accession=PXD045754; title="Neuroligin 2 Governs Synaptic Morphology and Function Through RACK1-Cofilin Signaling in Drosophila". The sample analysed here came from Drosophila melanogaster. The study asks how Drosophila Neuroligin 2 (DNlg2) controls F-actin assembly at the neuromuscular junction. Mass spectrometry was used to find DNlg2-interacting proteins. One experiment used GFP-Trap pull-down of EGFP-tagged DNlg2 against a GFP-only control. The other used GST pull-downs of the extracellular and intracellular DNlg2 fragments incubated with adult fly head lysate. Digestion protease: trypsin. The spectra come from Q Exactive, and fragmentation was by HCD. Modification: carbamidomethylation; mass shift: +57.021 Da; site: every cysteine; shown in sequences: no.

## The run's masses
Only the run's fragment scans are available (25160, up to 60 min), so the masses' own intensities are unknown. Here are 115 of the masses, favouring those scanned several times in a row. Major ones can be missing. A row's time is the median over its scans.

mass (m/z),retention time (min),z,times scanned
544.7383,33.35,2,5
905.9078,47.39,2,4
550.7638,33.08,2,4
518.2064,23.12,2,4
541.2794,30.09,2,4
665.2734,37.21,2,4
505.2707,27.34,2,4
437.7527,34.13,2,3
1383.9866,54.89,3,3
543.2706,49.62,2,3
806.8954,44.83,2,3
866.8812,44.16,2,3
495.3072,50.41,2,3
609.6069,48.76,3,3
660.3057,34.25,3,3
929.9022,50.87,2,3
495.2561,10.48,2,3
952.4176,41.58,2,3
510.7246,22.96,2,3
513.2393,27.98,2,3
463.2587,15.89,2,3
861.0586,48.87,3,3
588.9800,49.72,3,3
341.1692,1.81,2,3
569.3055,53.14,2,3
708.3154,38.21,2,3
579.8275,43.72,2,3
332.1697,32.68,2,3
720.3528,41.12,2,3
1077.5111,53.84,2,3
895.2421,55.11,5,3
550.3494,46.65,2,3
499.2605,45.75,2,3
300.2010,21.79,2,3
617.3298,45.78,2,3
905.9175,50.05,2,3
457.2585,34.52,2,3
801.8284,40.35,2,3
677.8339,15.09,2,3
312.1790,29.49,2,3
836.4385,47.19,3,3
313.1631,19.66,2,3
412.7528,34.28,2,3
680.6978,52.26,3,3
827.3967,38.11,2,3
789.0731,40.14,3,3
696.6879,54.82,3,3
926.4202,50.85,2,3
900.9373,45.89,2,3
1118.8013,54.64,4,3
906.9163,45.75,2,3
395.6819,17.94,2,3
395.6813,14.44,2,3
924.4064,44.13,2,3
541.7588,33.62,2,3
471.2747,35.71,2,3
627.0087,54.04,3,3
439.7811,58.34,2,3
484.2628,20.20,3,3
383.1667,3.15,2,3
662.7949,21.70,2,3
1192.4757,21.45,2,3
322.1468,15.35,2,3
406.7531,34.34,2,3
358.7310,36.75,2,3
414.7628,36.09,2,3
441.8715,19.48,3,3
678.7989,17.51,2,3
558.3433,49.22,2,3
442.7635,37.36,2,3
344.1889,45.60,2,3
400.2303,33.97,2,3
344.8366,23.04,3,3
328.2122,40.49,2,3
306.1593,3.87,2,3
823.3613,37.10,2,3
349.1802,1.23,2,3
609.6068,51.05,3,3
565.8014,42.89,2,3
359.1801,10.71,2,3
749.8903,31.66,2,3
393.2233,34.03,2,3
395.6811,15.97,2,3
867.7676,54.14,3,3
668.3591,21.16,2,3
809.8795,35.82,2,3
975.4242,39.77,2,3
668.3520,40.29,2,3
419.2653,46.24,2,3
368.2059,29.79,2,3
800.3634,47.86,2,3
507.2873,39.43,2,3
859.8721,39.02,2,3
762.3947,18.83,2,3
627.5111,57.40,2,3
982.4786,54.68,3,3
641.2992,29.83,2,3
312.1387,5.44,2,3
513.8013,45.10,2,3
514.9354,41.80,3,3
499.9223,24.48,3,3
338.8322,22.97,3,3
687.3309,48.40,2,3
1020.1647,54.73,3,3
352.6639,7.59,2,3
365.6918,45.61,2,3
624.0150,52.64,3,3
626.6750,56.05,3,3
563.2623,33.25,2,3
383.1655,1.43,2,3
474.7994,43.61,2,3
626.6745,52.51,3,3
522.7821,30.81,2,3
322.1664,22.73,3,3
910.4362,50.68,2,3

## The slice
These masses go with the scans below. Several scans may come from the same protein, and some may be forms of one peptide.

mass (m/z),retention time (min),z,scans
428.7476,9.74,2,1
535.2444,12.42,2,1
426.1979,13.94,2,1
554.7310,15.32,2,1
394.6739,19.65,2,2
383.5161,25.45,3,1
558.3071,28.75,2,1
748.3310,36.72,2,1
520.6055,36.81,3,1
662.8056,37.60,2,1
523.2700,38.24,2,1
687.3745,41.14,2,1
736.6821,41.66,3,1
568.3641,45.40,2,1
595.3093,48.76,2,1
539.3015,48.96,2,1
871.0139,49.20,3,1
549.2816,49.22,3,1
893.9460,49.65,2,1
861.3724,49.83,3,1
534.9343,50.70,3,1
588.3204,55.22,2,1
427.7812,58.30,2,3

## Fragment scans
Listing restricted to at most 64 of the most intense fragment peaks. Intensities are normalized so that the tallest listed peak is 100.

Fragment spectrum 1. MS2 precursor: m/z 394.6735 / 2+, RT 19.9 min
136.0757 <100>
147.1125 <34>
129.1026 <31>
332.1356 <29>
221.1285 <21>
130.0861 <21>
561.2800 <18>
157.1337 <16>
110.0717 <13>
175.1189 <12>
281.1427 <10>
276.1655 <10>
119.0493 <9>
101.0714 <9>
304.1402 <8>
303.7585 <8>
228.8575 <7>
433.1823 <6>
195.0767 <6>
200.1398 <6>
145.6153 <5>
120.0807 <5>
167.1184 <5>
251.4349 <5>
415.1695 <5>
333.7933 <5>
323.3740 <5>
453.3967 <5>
Assignments: none made
Proposed sequence: no confident match

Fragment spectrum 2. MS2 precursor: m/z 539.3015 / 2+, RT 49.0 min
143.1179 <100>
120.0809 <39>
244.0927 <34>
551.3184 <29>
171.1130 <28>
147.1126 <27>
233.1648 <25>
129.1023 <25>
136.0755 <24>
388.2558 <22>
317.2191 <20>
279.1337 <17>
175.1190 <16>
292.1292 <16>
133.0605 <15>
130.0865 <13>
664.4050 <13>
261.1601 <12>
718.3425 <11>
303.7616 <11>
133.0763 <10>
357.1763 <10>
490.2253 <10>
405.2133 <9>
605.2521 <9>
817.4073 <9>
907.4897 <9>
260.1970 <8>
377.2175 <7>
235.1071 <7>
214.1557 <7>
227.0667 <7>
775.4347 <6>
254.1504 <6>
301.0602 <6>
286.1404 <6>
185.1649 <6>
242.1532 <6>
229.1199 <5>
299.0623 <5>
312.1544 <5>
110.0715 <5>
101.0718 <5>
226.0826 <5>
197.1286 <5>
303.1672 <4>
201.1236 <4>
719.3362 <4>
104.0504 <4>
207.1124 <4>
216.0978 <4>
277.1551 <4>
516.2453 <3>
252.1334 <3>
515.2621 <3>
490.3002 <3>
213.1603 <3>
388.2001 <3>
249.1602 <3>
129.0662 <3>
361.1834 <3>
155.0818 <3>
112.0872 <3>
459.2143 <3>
Assignments:
mz,ion
147.11,y_1+
260.20,y_2+
317.22,y_3+
388.26,y_4+
551.32,y_5+
664.41,y_6+
907.49,y_8+
171.11,b_2+
286.14,b_3+
129.10,y_1-H2O+
130.09,y_1-NH3+
775.43,y_7-NH3+
143.12,a_2+
129.07,int(AG)
201.12,int(LD-CO)
207.11,int(YA-CO)
216.10,int(DQ-CO)
229.12,int(LD)
235.11,int(YA)
244.09,int(DQ)
249.16,int(IY-CO)
277.16,int(IY)
292.13,int(YAG)
357.18,int(LDQ)
405.21,int(QIY)
101.07,imm. Q
136.08,imm. Y
Proposed sequence: GLDQIYAGIK, 99%

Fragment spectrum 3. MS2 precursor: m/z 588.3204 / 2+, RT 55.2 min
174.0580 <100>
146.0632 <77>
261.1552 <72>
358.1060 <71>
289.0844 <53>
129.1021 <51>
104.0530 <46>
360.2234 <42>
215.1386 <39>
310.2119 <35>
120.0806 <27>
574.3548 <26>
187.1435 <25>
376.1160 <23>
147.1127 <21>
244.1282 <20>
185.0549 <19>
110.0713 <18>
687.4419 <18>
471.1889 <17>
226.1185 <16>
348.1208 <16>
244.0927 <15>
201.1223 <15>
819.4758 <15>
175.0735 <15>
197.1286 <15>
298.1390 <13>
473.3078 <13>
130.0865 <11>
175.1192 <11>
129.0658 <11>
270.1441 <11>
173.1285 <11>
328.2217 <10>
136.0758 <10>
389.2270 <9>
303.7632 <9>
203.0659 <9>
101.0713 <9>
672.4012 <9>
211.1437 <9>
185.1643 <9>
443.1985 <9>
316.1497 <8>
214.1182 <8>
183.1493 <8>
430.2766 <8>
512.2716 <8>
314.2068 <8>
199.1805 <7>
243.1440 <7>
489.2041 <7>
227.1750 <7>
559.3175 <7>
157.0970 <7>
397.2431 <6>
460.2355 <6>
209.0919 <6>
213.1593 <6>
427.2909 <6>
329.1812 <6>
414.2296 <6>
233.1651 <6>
Assignments:
mz,ion
147.11,y_1+
261.16,y_2+
360.22,y_3+
473.31,y_4+
574.35,y_5+
687.44,y_6+
174.06,b_1+
289.08,b_2+
376.12,b_3+
489.20,b_4+
129.10,y_1-H2O+
130.09,y_1-NH3+
243.14,y_2-H2O+
244.13,y_2-NH3+
358.11,b_3-H2O+
471.19,b_4-H2O+
146.06,a_1+
348.12,a_3+
173.13,int(SL-CO)
185.05,int(DS-H2O)
185.16,int(IV-CO)
187.14,int(IT-CO)
197.13,int(IT-H2O)
199.18,int(LI-CO)
201.12,int(SL)
203.07,int(DS)
213.16,int(IV)
214.12,int(VN)
215.14,int(IT)
227.18,int(LI)
298.14,int(DSL-H2O)
310.21,int(LIT-H2O)
314.21,int(SLI)
316.15,int(DSL)
328.22,int(LIT)
427.29,int(ITIV)
104.05,imm. M
Proposed sequence: [Acetyl]-MDSLITIVNK, 99%

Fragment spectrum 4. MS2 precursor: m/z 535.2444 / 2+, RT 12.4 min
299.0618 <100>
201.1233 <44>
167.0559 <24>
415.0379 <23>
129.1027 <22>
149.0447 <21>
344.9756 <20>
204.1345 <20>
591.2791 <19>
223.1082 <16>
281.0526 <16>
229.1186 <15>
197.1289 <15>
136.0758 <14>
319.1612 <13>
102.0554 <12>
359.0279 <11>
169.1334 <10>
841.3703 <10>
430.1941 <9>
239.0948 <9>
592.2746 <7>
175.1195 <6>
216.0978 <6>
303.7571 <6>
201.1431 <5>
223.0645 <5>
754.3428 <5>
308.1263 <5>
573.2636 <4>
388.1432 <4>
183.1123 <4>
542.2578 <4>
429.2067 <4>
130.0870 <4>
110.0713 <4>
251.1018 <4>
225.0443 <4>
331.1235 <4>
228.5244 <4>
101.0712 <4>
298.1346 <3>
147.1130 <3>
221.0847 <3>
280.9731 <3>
Assignments:
mz,ion
147.11,y_1+
204.13,y_2+
319.16,y_3+
591.28,y_6+
754.34,y_7+
841.37,y_8+
229.12,b_2+
129.10,y_1-H2O+
130.09,y_1-NH3+
429.21,y_4-H2O+
430.19,y_4-NH3+
573.26,y_6-H2O+
201.12,a_2+
308.13,int(SYG)
331.12,int(SQD)
101.07,imm. Q
102.06,imm. E
136.08,imm. Y
Proposed sequence: VESYGSQDGK, 99%

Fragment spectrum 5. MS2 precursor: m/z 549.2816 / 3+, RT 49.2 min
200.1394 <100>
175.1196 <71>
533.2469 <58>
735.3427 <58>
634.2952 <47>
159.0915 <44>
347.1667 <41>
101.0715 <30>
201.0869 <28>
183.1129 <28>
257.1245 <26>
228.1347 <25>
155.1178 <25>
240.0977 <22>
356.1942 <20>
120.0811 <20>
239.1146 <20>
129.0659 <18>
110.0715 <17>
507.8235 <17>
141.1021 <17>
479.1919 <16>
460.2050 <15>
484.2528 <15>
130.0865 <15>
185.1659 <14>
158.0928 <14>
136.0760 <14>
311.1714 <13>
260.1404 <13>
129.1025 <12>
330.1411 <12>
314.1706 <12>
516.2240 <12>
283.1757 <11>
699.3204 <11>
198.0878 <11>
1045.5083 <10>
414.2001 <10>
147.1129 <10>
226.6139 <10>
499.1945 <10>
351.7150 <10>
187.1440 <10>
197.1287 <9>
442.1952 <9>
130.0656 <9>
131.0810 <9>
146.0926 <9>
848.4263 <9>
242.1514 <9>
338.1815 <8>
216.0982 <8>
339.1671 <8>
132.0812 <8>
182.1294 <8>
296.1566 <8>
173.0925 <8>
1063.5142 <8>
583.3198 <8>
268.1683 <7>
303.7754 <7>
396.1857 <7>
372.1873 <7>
Assignments:
mz,ion
175.12,y_1+
347.17,y_3+
533.25,y_4+
634.30,y_5+
735.34,y_6+
848.43,y_7+
1063.51,y_10+
228.13,b_2+
356.19,b_3+
484.25,b_4+
583.32,b_5+
158.09,y_1-NH3+
330.14,y_3-NH3+
516.22,y_4-NH3+
1045.51,y_10-H2O+
338.18,b_3-H2O+
339.17,b_3-NH3+
200.14,a_2+
198.09,int(GGT-H2O)
216.10,int(GGT)
242.15,int(IQ)
257.12,int(QQ)
101.07,imm. Q
159.09,imm. W
Proposed sequence: NIQQVGGTLTTWGDR, 99%

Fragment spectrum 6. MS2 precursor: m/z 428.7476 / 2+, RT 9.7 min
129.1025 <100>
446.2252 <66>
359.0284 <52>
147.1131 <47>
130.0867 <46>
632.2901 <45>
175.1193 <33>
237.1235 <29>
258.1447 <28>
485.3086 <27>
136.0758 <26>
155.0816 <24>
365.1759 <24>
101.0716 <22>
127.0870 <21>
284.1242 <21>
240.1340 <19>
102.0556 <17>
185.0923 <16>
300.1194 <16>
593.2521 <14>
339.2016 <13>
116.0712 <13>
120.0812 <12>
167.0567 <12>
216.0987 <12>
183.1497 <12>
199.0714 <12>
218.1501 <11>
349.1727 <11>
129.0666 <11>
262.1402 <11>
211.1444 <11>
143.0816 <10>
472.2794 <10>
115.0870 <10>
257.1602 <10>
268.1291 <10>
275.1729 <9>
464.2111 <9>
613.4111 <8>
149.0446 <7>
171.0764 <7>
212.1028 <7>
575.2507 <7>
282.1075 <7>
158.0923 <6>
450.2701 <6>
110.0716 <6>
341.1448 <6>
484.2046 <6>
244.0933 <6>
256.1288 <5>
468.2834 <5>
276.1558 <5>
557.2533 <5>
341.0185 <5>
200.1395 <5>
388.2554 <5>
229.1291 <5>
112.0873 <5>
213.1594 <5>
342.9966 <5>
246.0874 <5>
Assignments:
mz,ion
147.11,y_1+
275.17,y_2+
388.26,y_3+
485.31,y_4+
613.41,y_5+
244.09,b_2+
129.10,y_1-H2O+
130.09,y_1-NH3+
257.16,y_2-H2O+
258.14,y_2-NH3+
468.28,y_4-NH3+
216.10,a_2+
101.07,imm. Q
102.06,imm. E
Proposed sequence: NEKPLQK, 99%

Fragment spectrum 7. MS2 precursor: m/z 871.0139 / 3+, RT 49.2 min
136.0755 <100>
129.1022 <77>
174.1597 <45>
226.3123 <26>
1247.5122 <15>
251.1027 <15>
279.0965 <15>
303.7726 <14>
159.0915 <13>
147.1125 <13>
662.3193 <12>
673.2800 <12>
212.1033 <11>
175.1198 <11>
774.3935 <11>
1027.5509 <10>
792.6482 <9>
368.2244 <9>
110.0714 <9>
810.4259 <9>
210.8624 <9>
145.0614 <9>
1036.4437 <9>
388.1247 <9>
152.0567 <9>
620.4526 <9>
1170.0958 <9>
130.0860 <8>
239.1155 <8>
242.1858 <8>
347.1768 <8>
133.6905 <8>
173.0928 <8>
Assignments: none made
Proposed sequence: not identified

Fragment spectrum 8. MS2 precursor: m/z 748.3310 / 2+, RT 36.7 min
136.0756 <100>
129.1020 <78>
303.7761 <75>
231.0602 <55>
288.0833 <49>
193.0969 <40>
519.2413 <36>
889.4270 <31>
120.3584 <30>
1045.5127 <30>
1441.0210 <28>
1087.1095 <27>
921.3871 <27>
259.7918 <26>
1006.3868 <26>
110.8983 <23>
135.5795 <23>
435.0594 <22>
Assignments:
mz,ion
519.24,y_4+
889.43,y_8+
1045.51,y_10+
231.06,b_2+
288.08,b_3+
129.10,y_1-H2O+
136.08,imm. Y
Proposed sequence: DDGYGVGEALNEEK, 90%

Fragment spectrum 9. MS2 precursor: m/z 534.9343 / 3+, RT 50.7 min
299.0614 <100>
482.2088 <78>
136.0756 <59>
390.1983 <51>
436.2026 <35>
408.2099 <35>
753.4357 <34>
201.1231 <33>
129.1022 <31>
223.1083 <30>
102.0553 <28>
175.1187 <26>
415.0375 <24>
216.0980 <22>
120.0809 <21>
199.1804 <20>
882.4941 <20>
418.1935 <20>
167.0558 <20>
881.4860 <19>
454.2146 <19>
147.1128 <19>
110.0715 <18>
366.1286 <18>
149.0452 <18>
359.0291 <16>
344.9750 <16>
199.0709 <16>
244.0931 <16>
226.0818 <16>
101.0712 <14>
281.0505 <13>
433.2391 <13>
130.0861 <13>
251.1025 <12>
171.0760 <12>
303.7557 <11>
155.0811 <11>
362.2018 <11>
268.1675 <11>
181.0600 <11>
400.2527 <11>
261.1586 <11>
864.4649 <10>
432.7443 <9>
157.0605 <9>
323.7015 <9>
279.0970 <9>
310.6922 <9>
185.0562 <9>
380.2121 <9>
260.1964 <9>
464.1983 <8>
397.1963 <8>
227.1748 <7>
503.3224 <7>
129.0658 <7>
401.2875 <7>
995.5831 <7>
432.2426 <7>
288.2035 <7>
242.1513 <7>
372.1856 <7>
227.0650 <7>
Assignments:
mz,ion
175.12,y_1+
288.20,y_2+
401.29,y_3+
753.44,y_7+
244.09,b_2+
864.46,y_8-NH3+
432.24,y_8-H2O++
226.08,b_2-H2O+
227.07,b_2-NH3+
216.10,a_2+
366.13,int(SYD)
101.07,imm. Q
102.06,imm. E
110.07,imm. H
136.08,imm. Y
Proposed sequence: NESYDIQGASHLLR, 90%

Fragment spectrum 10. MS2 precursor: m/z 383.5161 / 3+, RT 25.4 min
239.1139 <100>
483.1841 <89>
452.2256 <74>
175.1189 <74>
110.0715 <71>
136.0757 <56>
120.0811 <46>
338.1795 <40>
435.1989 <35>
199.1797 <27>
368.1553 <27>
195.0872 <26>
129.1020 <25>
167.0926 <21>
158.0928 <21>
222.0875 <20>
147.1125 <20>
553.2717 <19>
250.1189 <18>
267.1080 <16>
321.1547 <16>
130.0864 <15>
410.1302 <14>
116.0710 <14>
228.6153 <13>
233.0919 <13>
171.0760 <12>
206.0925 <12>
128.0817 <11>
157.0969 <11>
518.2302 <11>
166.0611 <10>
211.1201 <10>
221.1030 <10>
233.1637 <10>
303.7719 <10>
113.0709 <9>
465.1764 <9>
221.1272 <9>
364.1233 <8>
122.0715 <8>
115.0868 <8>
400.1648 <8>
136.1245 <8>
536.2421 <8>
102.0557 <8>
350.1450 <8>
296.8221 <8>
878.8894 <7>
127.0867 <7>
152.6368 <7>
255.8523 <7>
Assignments:
mz,ion
175.12,y_1+
338.18,y_2+
452.23,y_3+
553.27,y_4+
239.11,b_2+
368.16,b_3+
483.18,b_4+
158.09,y_1-NH3+
321.15,y_2-NH3+
435.20,y_3-NH3+
536.24,y_4-NH3+
221.10,b_2-H2O+
350.15,b_3-H2O+
465.18,b_4-H2O+
233.09,b_4-H2O++
211.12,a_2+
267.11,int(HE)
102.06,imm. E
110.07,imm. H
136.08,imm. Y
Proposed sequence: THEDLTNYR, 99%

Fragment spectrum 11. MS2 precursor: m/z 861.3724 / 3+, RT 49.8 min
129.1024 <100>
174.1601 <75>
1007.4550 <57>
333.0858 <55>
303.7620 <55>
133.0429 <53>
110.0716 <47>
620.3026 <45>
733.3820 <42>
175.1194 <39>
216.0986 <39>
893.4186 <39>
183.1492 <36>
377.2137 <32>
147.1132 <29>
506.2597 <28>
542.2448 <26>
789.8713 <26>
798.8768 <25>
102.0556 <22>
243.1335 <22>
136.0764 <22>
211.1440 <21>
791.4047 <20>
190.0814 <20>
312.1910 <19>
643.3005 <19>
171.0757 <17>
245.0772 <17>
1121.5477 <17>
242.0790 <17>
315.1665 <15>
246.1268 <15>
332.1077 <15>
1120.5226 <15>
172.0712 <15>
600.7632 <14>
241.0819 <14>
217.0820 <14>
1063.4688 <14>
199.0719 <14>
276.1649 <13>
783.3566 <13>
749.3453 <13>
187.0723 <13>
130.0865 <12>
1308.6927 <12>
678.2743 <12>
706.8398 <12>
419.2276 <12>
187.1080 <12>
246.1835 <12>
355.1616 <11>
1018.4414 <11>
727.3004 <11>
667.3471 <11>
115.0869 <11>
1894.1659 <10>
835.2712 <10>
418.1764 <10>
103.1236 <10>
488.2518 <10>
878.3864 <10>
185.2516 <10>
Assignments:
mz,ion
175.12,y_1+
276.16,y_2+
377.21,y_3+
506.26,y_4+
620.30,y_5+
733.38,y_6+
893.42,y_7+
1007.46,y_8+
1120.52,y_9+
333.09,b_3+
488.25,y_4-H2O+
312.19,int(PLT)
332.11,int(TDD)
542.24,int(PLTDD)
102.06,imm. E
133.04,imm. C(cam)
Proposed sequence: DGCIESEPLTDDELNCLNETTR selected as M+1, 90%

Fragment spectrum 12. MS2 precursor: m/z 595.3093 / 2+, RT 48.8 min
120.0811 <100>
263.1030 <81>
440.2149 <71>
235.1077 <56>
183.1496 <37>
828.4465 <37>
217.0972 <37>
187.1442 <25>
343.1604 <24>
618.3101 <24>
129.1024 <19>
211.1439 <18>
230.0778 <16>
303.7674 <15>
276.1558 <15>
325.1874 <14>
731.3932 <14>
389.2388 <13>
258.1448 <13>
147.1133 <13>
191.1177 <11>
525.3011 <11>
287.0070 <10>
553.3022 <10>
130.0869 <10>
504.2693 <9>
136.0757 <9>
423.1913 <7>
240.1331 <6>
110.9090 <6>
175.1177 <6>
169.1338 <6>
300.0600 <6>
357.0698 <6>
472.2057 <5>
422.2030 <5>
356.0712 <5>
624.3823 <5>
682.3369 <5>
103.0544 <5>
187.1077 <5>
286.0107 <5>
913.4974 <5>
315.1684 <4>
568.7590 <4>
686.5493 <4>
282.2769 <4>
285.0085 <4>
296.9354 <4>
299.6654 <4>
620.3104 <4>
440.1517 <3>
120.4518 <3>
Assignments:
mz,ion
147.11,y_1+
276.16,y_2+
389.24,y_3+
504.27,y_4+
618.31,y_5+
731.39,y_6+
828.45,y_7+
263.10,b_2+
129.10,y_1-H2O+
130.09,y_1-NH3+
258.14,y_2-H2O+
235.11,a_2+
183.15,int(PI-CO)
211.14,int(PI)
230.08,int(ND)
325.19,int(PIN)
343.16,int(IND)
440.21,int(PIND)
472.21,int(NDIE)
553.30,int(PINDI)
682.34,int(PINDIE)
120.08,imm. F
Proposed sequence: FDVPINDIEK, 99%

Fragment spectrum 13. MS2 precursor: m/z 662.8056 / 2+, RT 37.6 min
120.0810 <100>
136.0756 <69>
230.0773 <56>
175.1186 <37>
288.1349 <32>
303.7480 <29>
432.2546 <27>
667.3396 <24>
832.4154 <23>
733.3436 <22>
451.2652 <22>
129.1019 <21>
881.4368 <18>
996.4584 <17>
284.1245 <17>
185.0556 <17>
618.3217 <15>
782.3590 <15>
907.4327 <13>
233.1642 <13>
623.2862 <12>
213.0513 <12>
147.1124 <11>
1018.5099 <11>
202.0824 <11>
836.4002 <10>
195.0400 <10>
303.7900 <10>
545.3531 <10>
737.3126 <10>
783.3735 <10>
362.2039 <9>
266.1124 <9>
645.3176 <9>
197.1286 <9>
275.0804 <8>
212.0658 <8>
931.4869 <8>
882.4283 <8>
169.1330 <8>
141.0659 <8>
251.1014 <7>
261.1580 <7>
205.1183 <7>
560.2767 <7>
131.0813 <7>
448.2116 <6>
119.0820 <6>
Assignments:
mz,ion
175.12,y_1+
451.27,y_3+
667.34,y_5+
782.36,y_6+
881.44,y_7+
996.46,y_8+
230.08,b_2+
212.07,b_2-H2O+
213.05,b_2-NH3+
202.08,a_2+
136.08,imm. Y
Proposed sequence: DNVDVDTDYIR, 99%

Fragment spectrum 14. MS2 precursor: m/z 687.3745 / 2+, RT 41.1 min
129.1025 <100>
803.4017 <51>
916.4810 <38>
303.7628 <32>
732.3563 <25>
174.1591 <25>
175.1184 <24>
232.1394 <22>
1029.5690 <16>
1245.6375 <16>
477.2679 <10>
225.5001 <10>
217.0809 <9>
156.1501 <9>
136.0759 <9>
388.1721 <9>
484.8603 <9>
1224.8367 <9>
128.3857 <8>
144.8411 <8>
Assignments:
mz,ion
175.12,y_1+
232.14,y_2+
732.36,y_7+
803.40,y_8+
916.48,y_9+
1029.57,y_10+
1245.64,y_12+
217.08,int(SE)
Proposed sequence: KSELLAGLNSEGR, 99%

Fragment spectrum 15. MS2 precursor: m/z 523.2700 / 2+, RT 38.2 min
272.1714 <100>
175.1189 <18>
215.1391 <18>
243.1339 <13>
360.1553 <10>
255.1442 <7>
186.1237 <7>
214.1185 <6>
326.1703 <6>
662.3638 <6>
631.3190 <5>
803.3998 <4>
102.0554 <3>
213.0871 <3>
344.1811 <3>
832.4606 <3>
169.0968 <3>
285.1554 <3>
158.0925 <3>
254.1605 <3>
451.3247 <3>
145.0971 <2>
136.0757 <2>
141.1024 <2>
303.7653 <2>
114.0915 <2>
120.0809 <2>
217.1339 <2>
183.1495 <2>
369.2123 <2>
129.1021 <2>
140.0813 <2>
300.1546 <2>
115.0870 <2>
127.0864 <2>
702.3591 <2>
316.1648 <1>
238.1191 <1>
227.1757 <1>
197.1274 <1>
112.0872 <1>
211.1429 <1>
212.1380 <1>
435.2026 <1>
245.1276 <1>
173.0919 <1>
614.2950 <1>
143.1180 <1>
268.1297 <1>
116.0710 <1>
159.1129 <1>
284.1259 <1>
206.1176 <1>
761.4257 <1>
Assignments:
mz,ion
175.12,y_1+
272.17,y_2+
631.32,y_5+
316.16,y_5++
702.36,y_6+
803.40,y_7+
243.13,b_2+
344.18,b_3+
158.09,y_1-NH3+
254.16,y_2-H2O+
255.14,y_2-NH3+
614.30,y_5-NH3+
326.17,b_3-H2O+
215.14,a_2+
141.10,int(AP-CO)
145.10,int(TA-CO)
169.10,int(AP)
173.09,int(TA)
213.09,int(DP)
217.13,int(PF-CO)
245.13,int(PF)
360.16,int(PFD)
102.06,imm. E
112.09,imm. R-NH3
120.08,imm. F
Proposed sequence: LETAPFDPR, 99%

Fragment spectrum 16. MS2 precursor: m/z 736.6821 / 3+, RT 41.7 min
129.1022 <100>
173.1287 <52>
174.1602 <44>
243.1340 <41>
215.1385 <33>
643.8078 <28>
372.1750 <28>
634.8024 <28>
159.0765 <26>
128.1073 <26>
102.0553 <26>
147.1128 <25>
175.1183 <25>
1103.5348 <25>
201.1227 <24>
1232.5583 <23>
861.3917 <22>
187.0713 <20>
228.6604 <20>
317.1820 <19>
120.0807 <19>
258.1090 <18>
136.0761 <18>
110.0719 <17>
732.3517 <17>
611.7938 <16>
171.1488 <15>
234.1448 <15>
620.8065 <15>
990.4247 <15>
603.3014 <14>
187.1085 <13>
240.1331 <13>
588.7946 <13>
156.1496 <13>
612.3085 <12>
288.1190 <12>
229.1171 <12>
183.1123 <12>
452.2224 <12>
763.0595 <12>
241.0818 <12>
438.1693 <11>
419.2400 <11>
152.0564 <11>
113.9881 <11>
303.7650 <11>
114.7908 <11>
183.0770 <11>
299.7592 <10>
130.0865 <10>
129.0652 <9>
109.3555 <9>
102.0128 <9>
Assignments: none made
Proposed sequence: unknown

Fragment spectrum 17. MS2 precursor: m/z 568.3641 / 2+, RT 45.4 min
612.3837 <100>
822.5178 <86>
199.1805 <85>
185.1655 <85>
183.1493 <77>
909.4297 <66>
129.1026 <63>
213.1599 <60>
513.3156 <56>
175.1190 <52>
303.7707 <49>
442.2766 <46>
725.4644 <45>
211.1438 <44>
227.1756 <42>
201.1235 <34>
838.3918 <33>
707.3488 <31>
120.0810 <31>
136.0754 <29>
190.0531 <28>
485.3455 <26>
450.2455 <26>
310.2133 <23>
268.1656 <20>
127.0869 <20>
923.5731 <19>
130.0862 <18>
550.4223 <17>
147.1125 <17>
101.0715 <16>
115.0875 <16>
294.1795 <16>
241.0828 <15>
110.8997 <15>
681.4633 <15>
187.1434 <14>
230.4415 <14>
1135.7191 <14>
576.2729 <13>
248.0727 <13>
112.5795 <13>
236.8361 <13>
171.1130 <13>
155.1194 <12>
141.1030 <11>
Assignments:
mz,ion
175.12,y_1+
442.28,y_4+
513.32,y_5+
612.38,y_6+
725.46,y_7+
822.52,y_8+
923.57,y_9+
213.16,b_2+
185.17,a_2+
1135.72,precursor+
268.17,int(VAP)
310.21,int(PIV)
Proposed sequence: LVTPIVAPAVR, 99%
Apparently also in the isolation window: LLAMQEQFR [z=2] - b_2+ 227.18, y_3+ 450.25, y_5+ 707.35, y_6+ 838.39, y_7+ 909.43

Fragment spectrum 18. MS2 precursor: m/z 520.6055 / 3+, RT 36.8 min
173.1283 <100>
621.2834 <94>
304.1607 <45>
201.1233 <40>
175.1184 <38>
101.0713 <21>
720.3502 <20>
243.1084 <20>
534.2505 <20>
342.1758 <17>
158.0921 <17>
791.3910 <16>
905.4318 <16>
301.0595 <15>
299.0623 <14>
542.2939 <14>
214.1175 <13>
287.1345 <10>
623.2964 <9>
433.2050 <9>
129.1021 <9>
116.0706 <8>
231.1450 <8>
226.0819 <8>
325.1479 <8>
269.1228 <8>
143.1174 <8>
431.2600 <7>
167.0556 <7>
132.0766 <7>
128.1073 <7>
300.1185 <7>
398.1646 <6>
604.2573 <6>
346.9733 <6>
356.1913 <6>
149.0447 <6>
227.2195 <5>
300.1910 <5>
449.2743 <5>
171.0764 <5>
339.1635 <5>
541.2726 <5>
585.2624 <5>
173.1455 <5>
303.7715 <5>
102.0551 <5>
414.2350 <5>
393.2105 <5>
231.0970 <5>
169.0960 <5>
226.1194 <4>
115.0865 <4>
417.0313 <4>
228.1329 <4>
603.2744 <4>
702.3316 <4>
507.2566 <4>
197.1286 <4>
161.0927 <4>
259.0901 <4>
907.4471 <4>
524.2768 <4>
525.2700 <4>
Assignments:
mz,ion
175.12,y_1+
304.16,y_2+
433.21,y_3+
534.25,y_4+
621.28,y_5+
720.35,y_6+
791.39,y_7+
905.43,y_8+
201.12,b_2+
300.19,b_3+
414.24,b_4+
542.29,b_5+
158.09,y_1-NH3+
287.13,y_2-NH3+
603.27,y_5-H2O+
604.26,y_5-NH3+
524.28,b_5-H2O+
525.27,b_5-NH3+
173.13,a_2+
214.12,int(VN)
228.13,int(LN)
231.10,int(TE)
243.11,int(NQ)
259.09,int(EE)
342.18,int(VNQ)
356.19,int(NQL)
101.07,imm. Q
102.06,imm. E
Proposed sequence: TVVNQLNAVSTEER, 99%

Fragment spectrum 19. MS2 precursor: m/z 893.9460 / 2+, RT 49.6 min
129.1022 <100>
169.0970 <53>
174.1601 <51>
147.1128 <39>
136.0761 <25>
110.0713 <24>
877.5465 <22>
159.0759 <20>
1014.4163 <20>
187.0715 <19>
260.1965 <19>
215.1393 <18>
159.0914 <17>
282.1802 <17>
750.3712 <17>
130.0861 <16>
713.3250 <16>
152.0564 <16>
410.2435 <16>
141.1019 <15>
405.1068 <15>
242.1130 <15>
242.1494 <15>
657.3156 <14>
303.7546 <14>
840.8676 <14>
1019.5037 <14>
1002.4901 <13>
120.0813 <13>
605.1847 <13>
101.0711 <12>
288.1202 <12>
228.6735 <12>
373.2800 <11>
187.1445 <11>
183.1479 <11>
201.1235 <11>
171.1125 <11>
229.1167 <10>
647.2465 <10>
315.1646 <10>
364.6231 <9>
Assignments:
mz,ion
147.11,y_1+
260.20,y_2+
373.28,y_3+
1019.50,y_8+
187.07,b_2+
288.12,b_3+
129.10,y_1-H2O+
130.09,y_1-NH3+
1002.49,y_8-NH3+
750.37,b_8-H2O+
159.08,a_2+
282.18,int(PAL)
405.11,int(CED)
101.07,imm. Q
Proposed sequence: DATPALQAECEDIIIK, 70%

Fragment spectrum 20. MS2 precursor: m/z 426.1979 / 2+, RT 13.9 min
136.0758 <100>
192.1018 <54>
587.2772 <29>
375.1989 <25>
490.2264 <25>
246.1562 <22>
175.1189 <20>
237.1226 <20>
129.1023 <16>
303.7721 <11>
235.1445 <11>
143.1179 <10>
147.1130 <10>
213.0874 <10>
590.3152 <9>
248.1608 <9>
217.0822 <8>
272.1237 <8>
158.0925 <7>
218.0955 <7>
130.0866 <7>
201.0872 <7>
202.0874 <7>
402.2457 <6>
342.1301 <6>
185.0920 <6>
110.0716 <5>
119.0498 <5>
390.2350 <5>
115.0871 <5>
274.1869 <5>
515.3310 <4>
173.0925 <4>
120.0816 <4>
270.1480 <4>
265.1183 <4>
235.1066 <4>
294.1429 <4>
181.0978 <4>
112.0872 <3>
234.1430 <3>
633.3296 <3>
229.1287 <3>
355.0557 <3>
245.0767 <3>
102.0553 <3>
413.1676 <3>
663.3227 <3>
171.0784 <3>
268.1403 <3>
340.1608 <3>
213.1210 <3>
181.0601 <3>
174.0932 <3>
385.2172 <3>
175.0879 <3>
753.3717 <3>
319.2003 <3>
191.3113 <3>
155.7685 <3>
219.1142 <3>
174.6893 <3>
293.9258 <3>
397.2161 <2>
Assignments:
mz,ion
175.12,y_1+
246.16,y_2+
375.20,y_3+
490.23,y_4+
587.28,y_5+
294.14,y_5++
265.12,b_2+
158.09,y_1-NH3+
229.13,y_2-NH3+
237.12,a_2+
173.09,int(EA-CO)
185.09,int(PD-CO)
201.09,int(EA)
213.09,int(PD)
217.08,int(DE-CO)
245.08,int(DE)
342.13,int(PDE)
413.17,int(PDEA)
102.06,imm. E
112.09,imm. R-NH3
136.08,imm. Y
Proposed sequence: YTPDEAR, 99%

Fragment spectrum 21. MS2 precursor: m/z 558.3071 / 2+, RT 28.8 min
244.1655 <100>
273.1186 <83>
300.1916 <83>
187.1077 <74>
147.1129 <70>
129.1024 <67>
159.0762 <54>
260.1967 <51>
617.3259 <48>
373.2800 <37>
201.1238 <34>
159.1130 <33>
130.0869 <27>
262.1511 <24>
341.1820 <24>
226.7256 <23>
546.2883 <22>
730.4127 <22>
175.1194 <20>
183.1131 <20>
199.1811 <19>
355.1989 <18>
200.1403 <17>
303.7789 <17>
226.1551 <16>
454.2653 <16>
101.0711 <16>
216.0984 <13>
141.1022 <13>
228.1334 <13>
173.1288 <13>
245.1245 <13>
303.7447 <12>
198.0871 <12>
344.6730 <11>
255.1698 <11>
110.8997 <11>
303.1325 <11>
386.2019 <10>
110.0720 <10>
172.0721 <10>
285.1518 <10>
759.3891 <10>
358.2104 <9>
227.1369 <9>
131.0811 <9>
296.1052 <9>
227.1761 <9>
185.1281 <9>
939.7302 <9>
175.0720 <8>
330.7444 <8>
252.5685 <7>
Assignments:
mz,ion
147.11,y_1+
244.17,y_2+
546.29,y_5+
617.33,y_6+
730.41,y_7+
159.08,b_2+
273.12,b_3+
386.20,b_4+
129.10,y_1-H2O+
130.09,y_1-NH3+
226.16,y_2-H2O+
227.14,y_2-NH3+
355.20,y_3-NH3+
131.08,a_2+
245.12,a_3+
358.21,a_4+
303.13,int(SSQ)
101.07,imm. Q
Proposed sequence: TGNLLASSQPK, 99%

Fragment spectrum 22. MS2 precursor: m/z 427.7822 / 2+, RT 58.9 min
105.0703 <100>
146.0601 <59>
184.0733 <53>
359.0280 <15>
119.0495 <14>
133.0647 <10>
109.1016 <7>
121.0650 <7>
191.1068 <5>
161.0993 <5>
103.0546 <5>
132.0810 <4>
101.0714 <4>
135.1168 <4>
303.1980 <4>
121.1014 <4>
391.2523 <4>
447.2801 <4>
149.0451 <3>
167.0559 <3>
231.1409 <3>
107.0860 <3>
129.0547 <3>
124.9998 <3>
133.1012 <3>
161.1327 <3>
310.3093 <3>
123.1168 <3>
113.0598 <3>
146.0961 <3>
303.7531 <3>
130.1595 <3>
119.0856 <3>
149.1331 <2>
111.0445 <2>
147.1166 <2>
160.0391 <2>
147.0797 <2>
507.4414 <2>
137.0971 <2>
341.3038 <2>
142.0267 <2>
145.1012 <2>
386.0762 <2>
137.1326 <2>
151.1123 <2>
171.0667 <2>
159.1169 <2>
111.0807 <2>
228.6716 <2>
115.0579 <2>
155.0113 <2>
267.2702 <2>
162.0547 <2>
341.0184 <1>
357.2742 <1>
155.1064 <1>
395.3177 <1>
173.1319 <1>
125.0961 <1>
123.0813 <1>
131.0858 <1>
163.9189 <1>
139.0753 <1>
Assignments: none made
Proposed sequence: unidentified

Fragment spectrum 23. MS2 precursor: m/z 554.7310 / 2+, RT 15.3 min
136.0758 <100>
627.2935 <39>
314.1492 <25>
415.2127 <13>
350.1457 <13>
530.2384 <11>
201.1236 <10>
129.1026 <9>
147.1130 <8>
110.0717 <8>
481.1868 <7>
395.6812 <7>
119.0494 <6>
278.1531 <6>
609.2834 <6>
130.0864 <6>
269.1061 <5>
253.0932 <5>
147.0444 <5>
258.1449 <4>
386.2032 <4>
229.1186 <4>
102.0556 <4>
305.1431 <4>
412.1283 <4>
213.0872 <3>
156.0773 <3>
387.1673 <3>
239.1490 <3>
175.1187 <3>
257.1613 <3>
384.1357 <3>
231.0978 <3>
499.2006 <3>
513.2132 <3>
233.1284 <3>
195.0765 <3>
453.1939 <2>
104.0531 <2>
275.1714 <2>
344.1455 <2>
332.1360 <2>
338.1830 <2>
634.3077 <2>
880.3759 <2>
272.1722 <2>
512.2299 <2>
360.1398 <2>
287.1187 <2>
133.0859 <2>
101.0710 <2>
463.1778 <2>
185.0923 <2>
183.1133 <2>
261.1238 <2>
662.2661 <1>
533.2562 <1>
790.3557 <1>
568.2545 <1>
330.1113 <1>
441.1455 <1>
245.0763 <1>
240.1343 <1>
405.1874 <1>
Assignments: none made
Proposed sequence: no confident match

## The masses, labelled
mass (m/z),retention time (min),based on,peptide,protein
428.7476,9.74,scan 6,NEKPLQK,eIF3d1 (or a close relative)
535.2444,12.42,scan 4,VESYGSQDGK,a variant or close relative of Cyp1
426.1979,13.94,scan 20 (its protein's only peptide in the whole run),YTPDEAR,eIF1A (rests on one peptide)
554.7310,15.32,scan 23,unknown,-
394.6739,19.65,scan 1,unknown,-
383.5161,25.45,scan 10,THEDLTNYR,Obp99b
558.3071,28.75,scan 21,TGNLLASSQPK,grsm
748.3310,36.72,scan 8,DDGYGVGEALNEEK,Alpha-mannosidase (T2GG67)
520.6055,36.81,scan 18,TVVNQLNAVSTEER,UQCR-C2
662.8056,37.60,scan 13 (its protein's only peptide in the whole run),DNVDVDTDYIR,Opa1 (rests on one peptide)
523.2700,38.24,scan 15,LETAPFDPR,Cytochrome c oxidase subunit 6B1 (C1C592)
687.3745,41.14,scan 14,KSELLAGLNSEGR,Gasp
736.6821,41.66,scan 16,unknown,-
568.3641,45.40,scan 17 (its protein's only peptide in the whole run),LVTPIVAPAVR,retinin (rests on one peptide)
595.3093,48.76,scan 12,FDVPINDIEK,RpS15Aa
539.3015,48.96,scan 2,GLDQIYAGIK,Cpr49Ah
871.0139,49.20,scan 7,unknown,-
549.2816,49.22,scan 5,NIQQVGGTLTTWGDR,UQCR-C2
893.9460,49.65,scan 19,DATPALQAECEDIIIK (uncertain),"GlyRS, if the peptide is right"
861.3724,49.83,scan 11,DGCIESEPLTDDELNCLNETTR selected as M+1,grsm
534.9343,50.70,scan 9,NESYDIQGASHLLR,UQCR-C2
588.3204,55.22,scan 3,[Acetyl]-MDSLITIVNK,shi
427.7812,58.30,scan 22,unknown,-

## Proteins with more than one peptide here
- Scans 5, 9 and 18: 3 peptides of AT02348p (UQCR-C2, Q9VV75). These scans cover residues 65-78, 96-110 and 150-163 of its 440 residues.
- Scans 11 and 21: 2 peptides of Granny smith, isoform F (grsm, A0A0C4FEI8). These scans cover residues 259-269 and 296-317 of its 655 residues.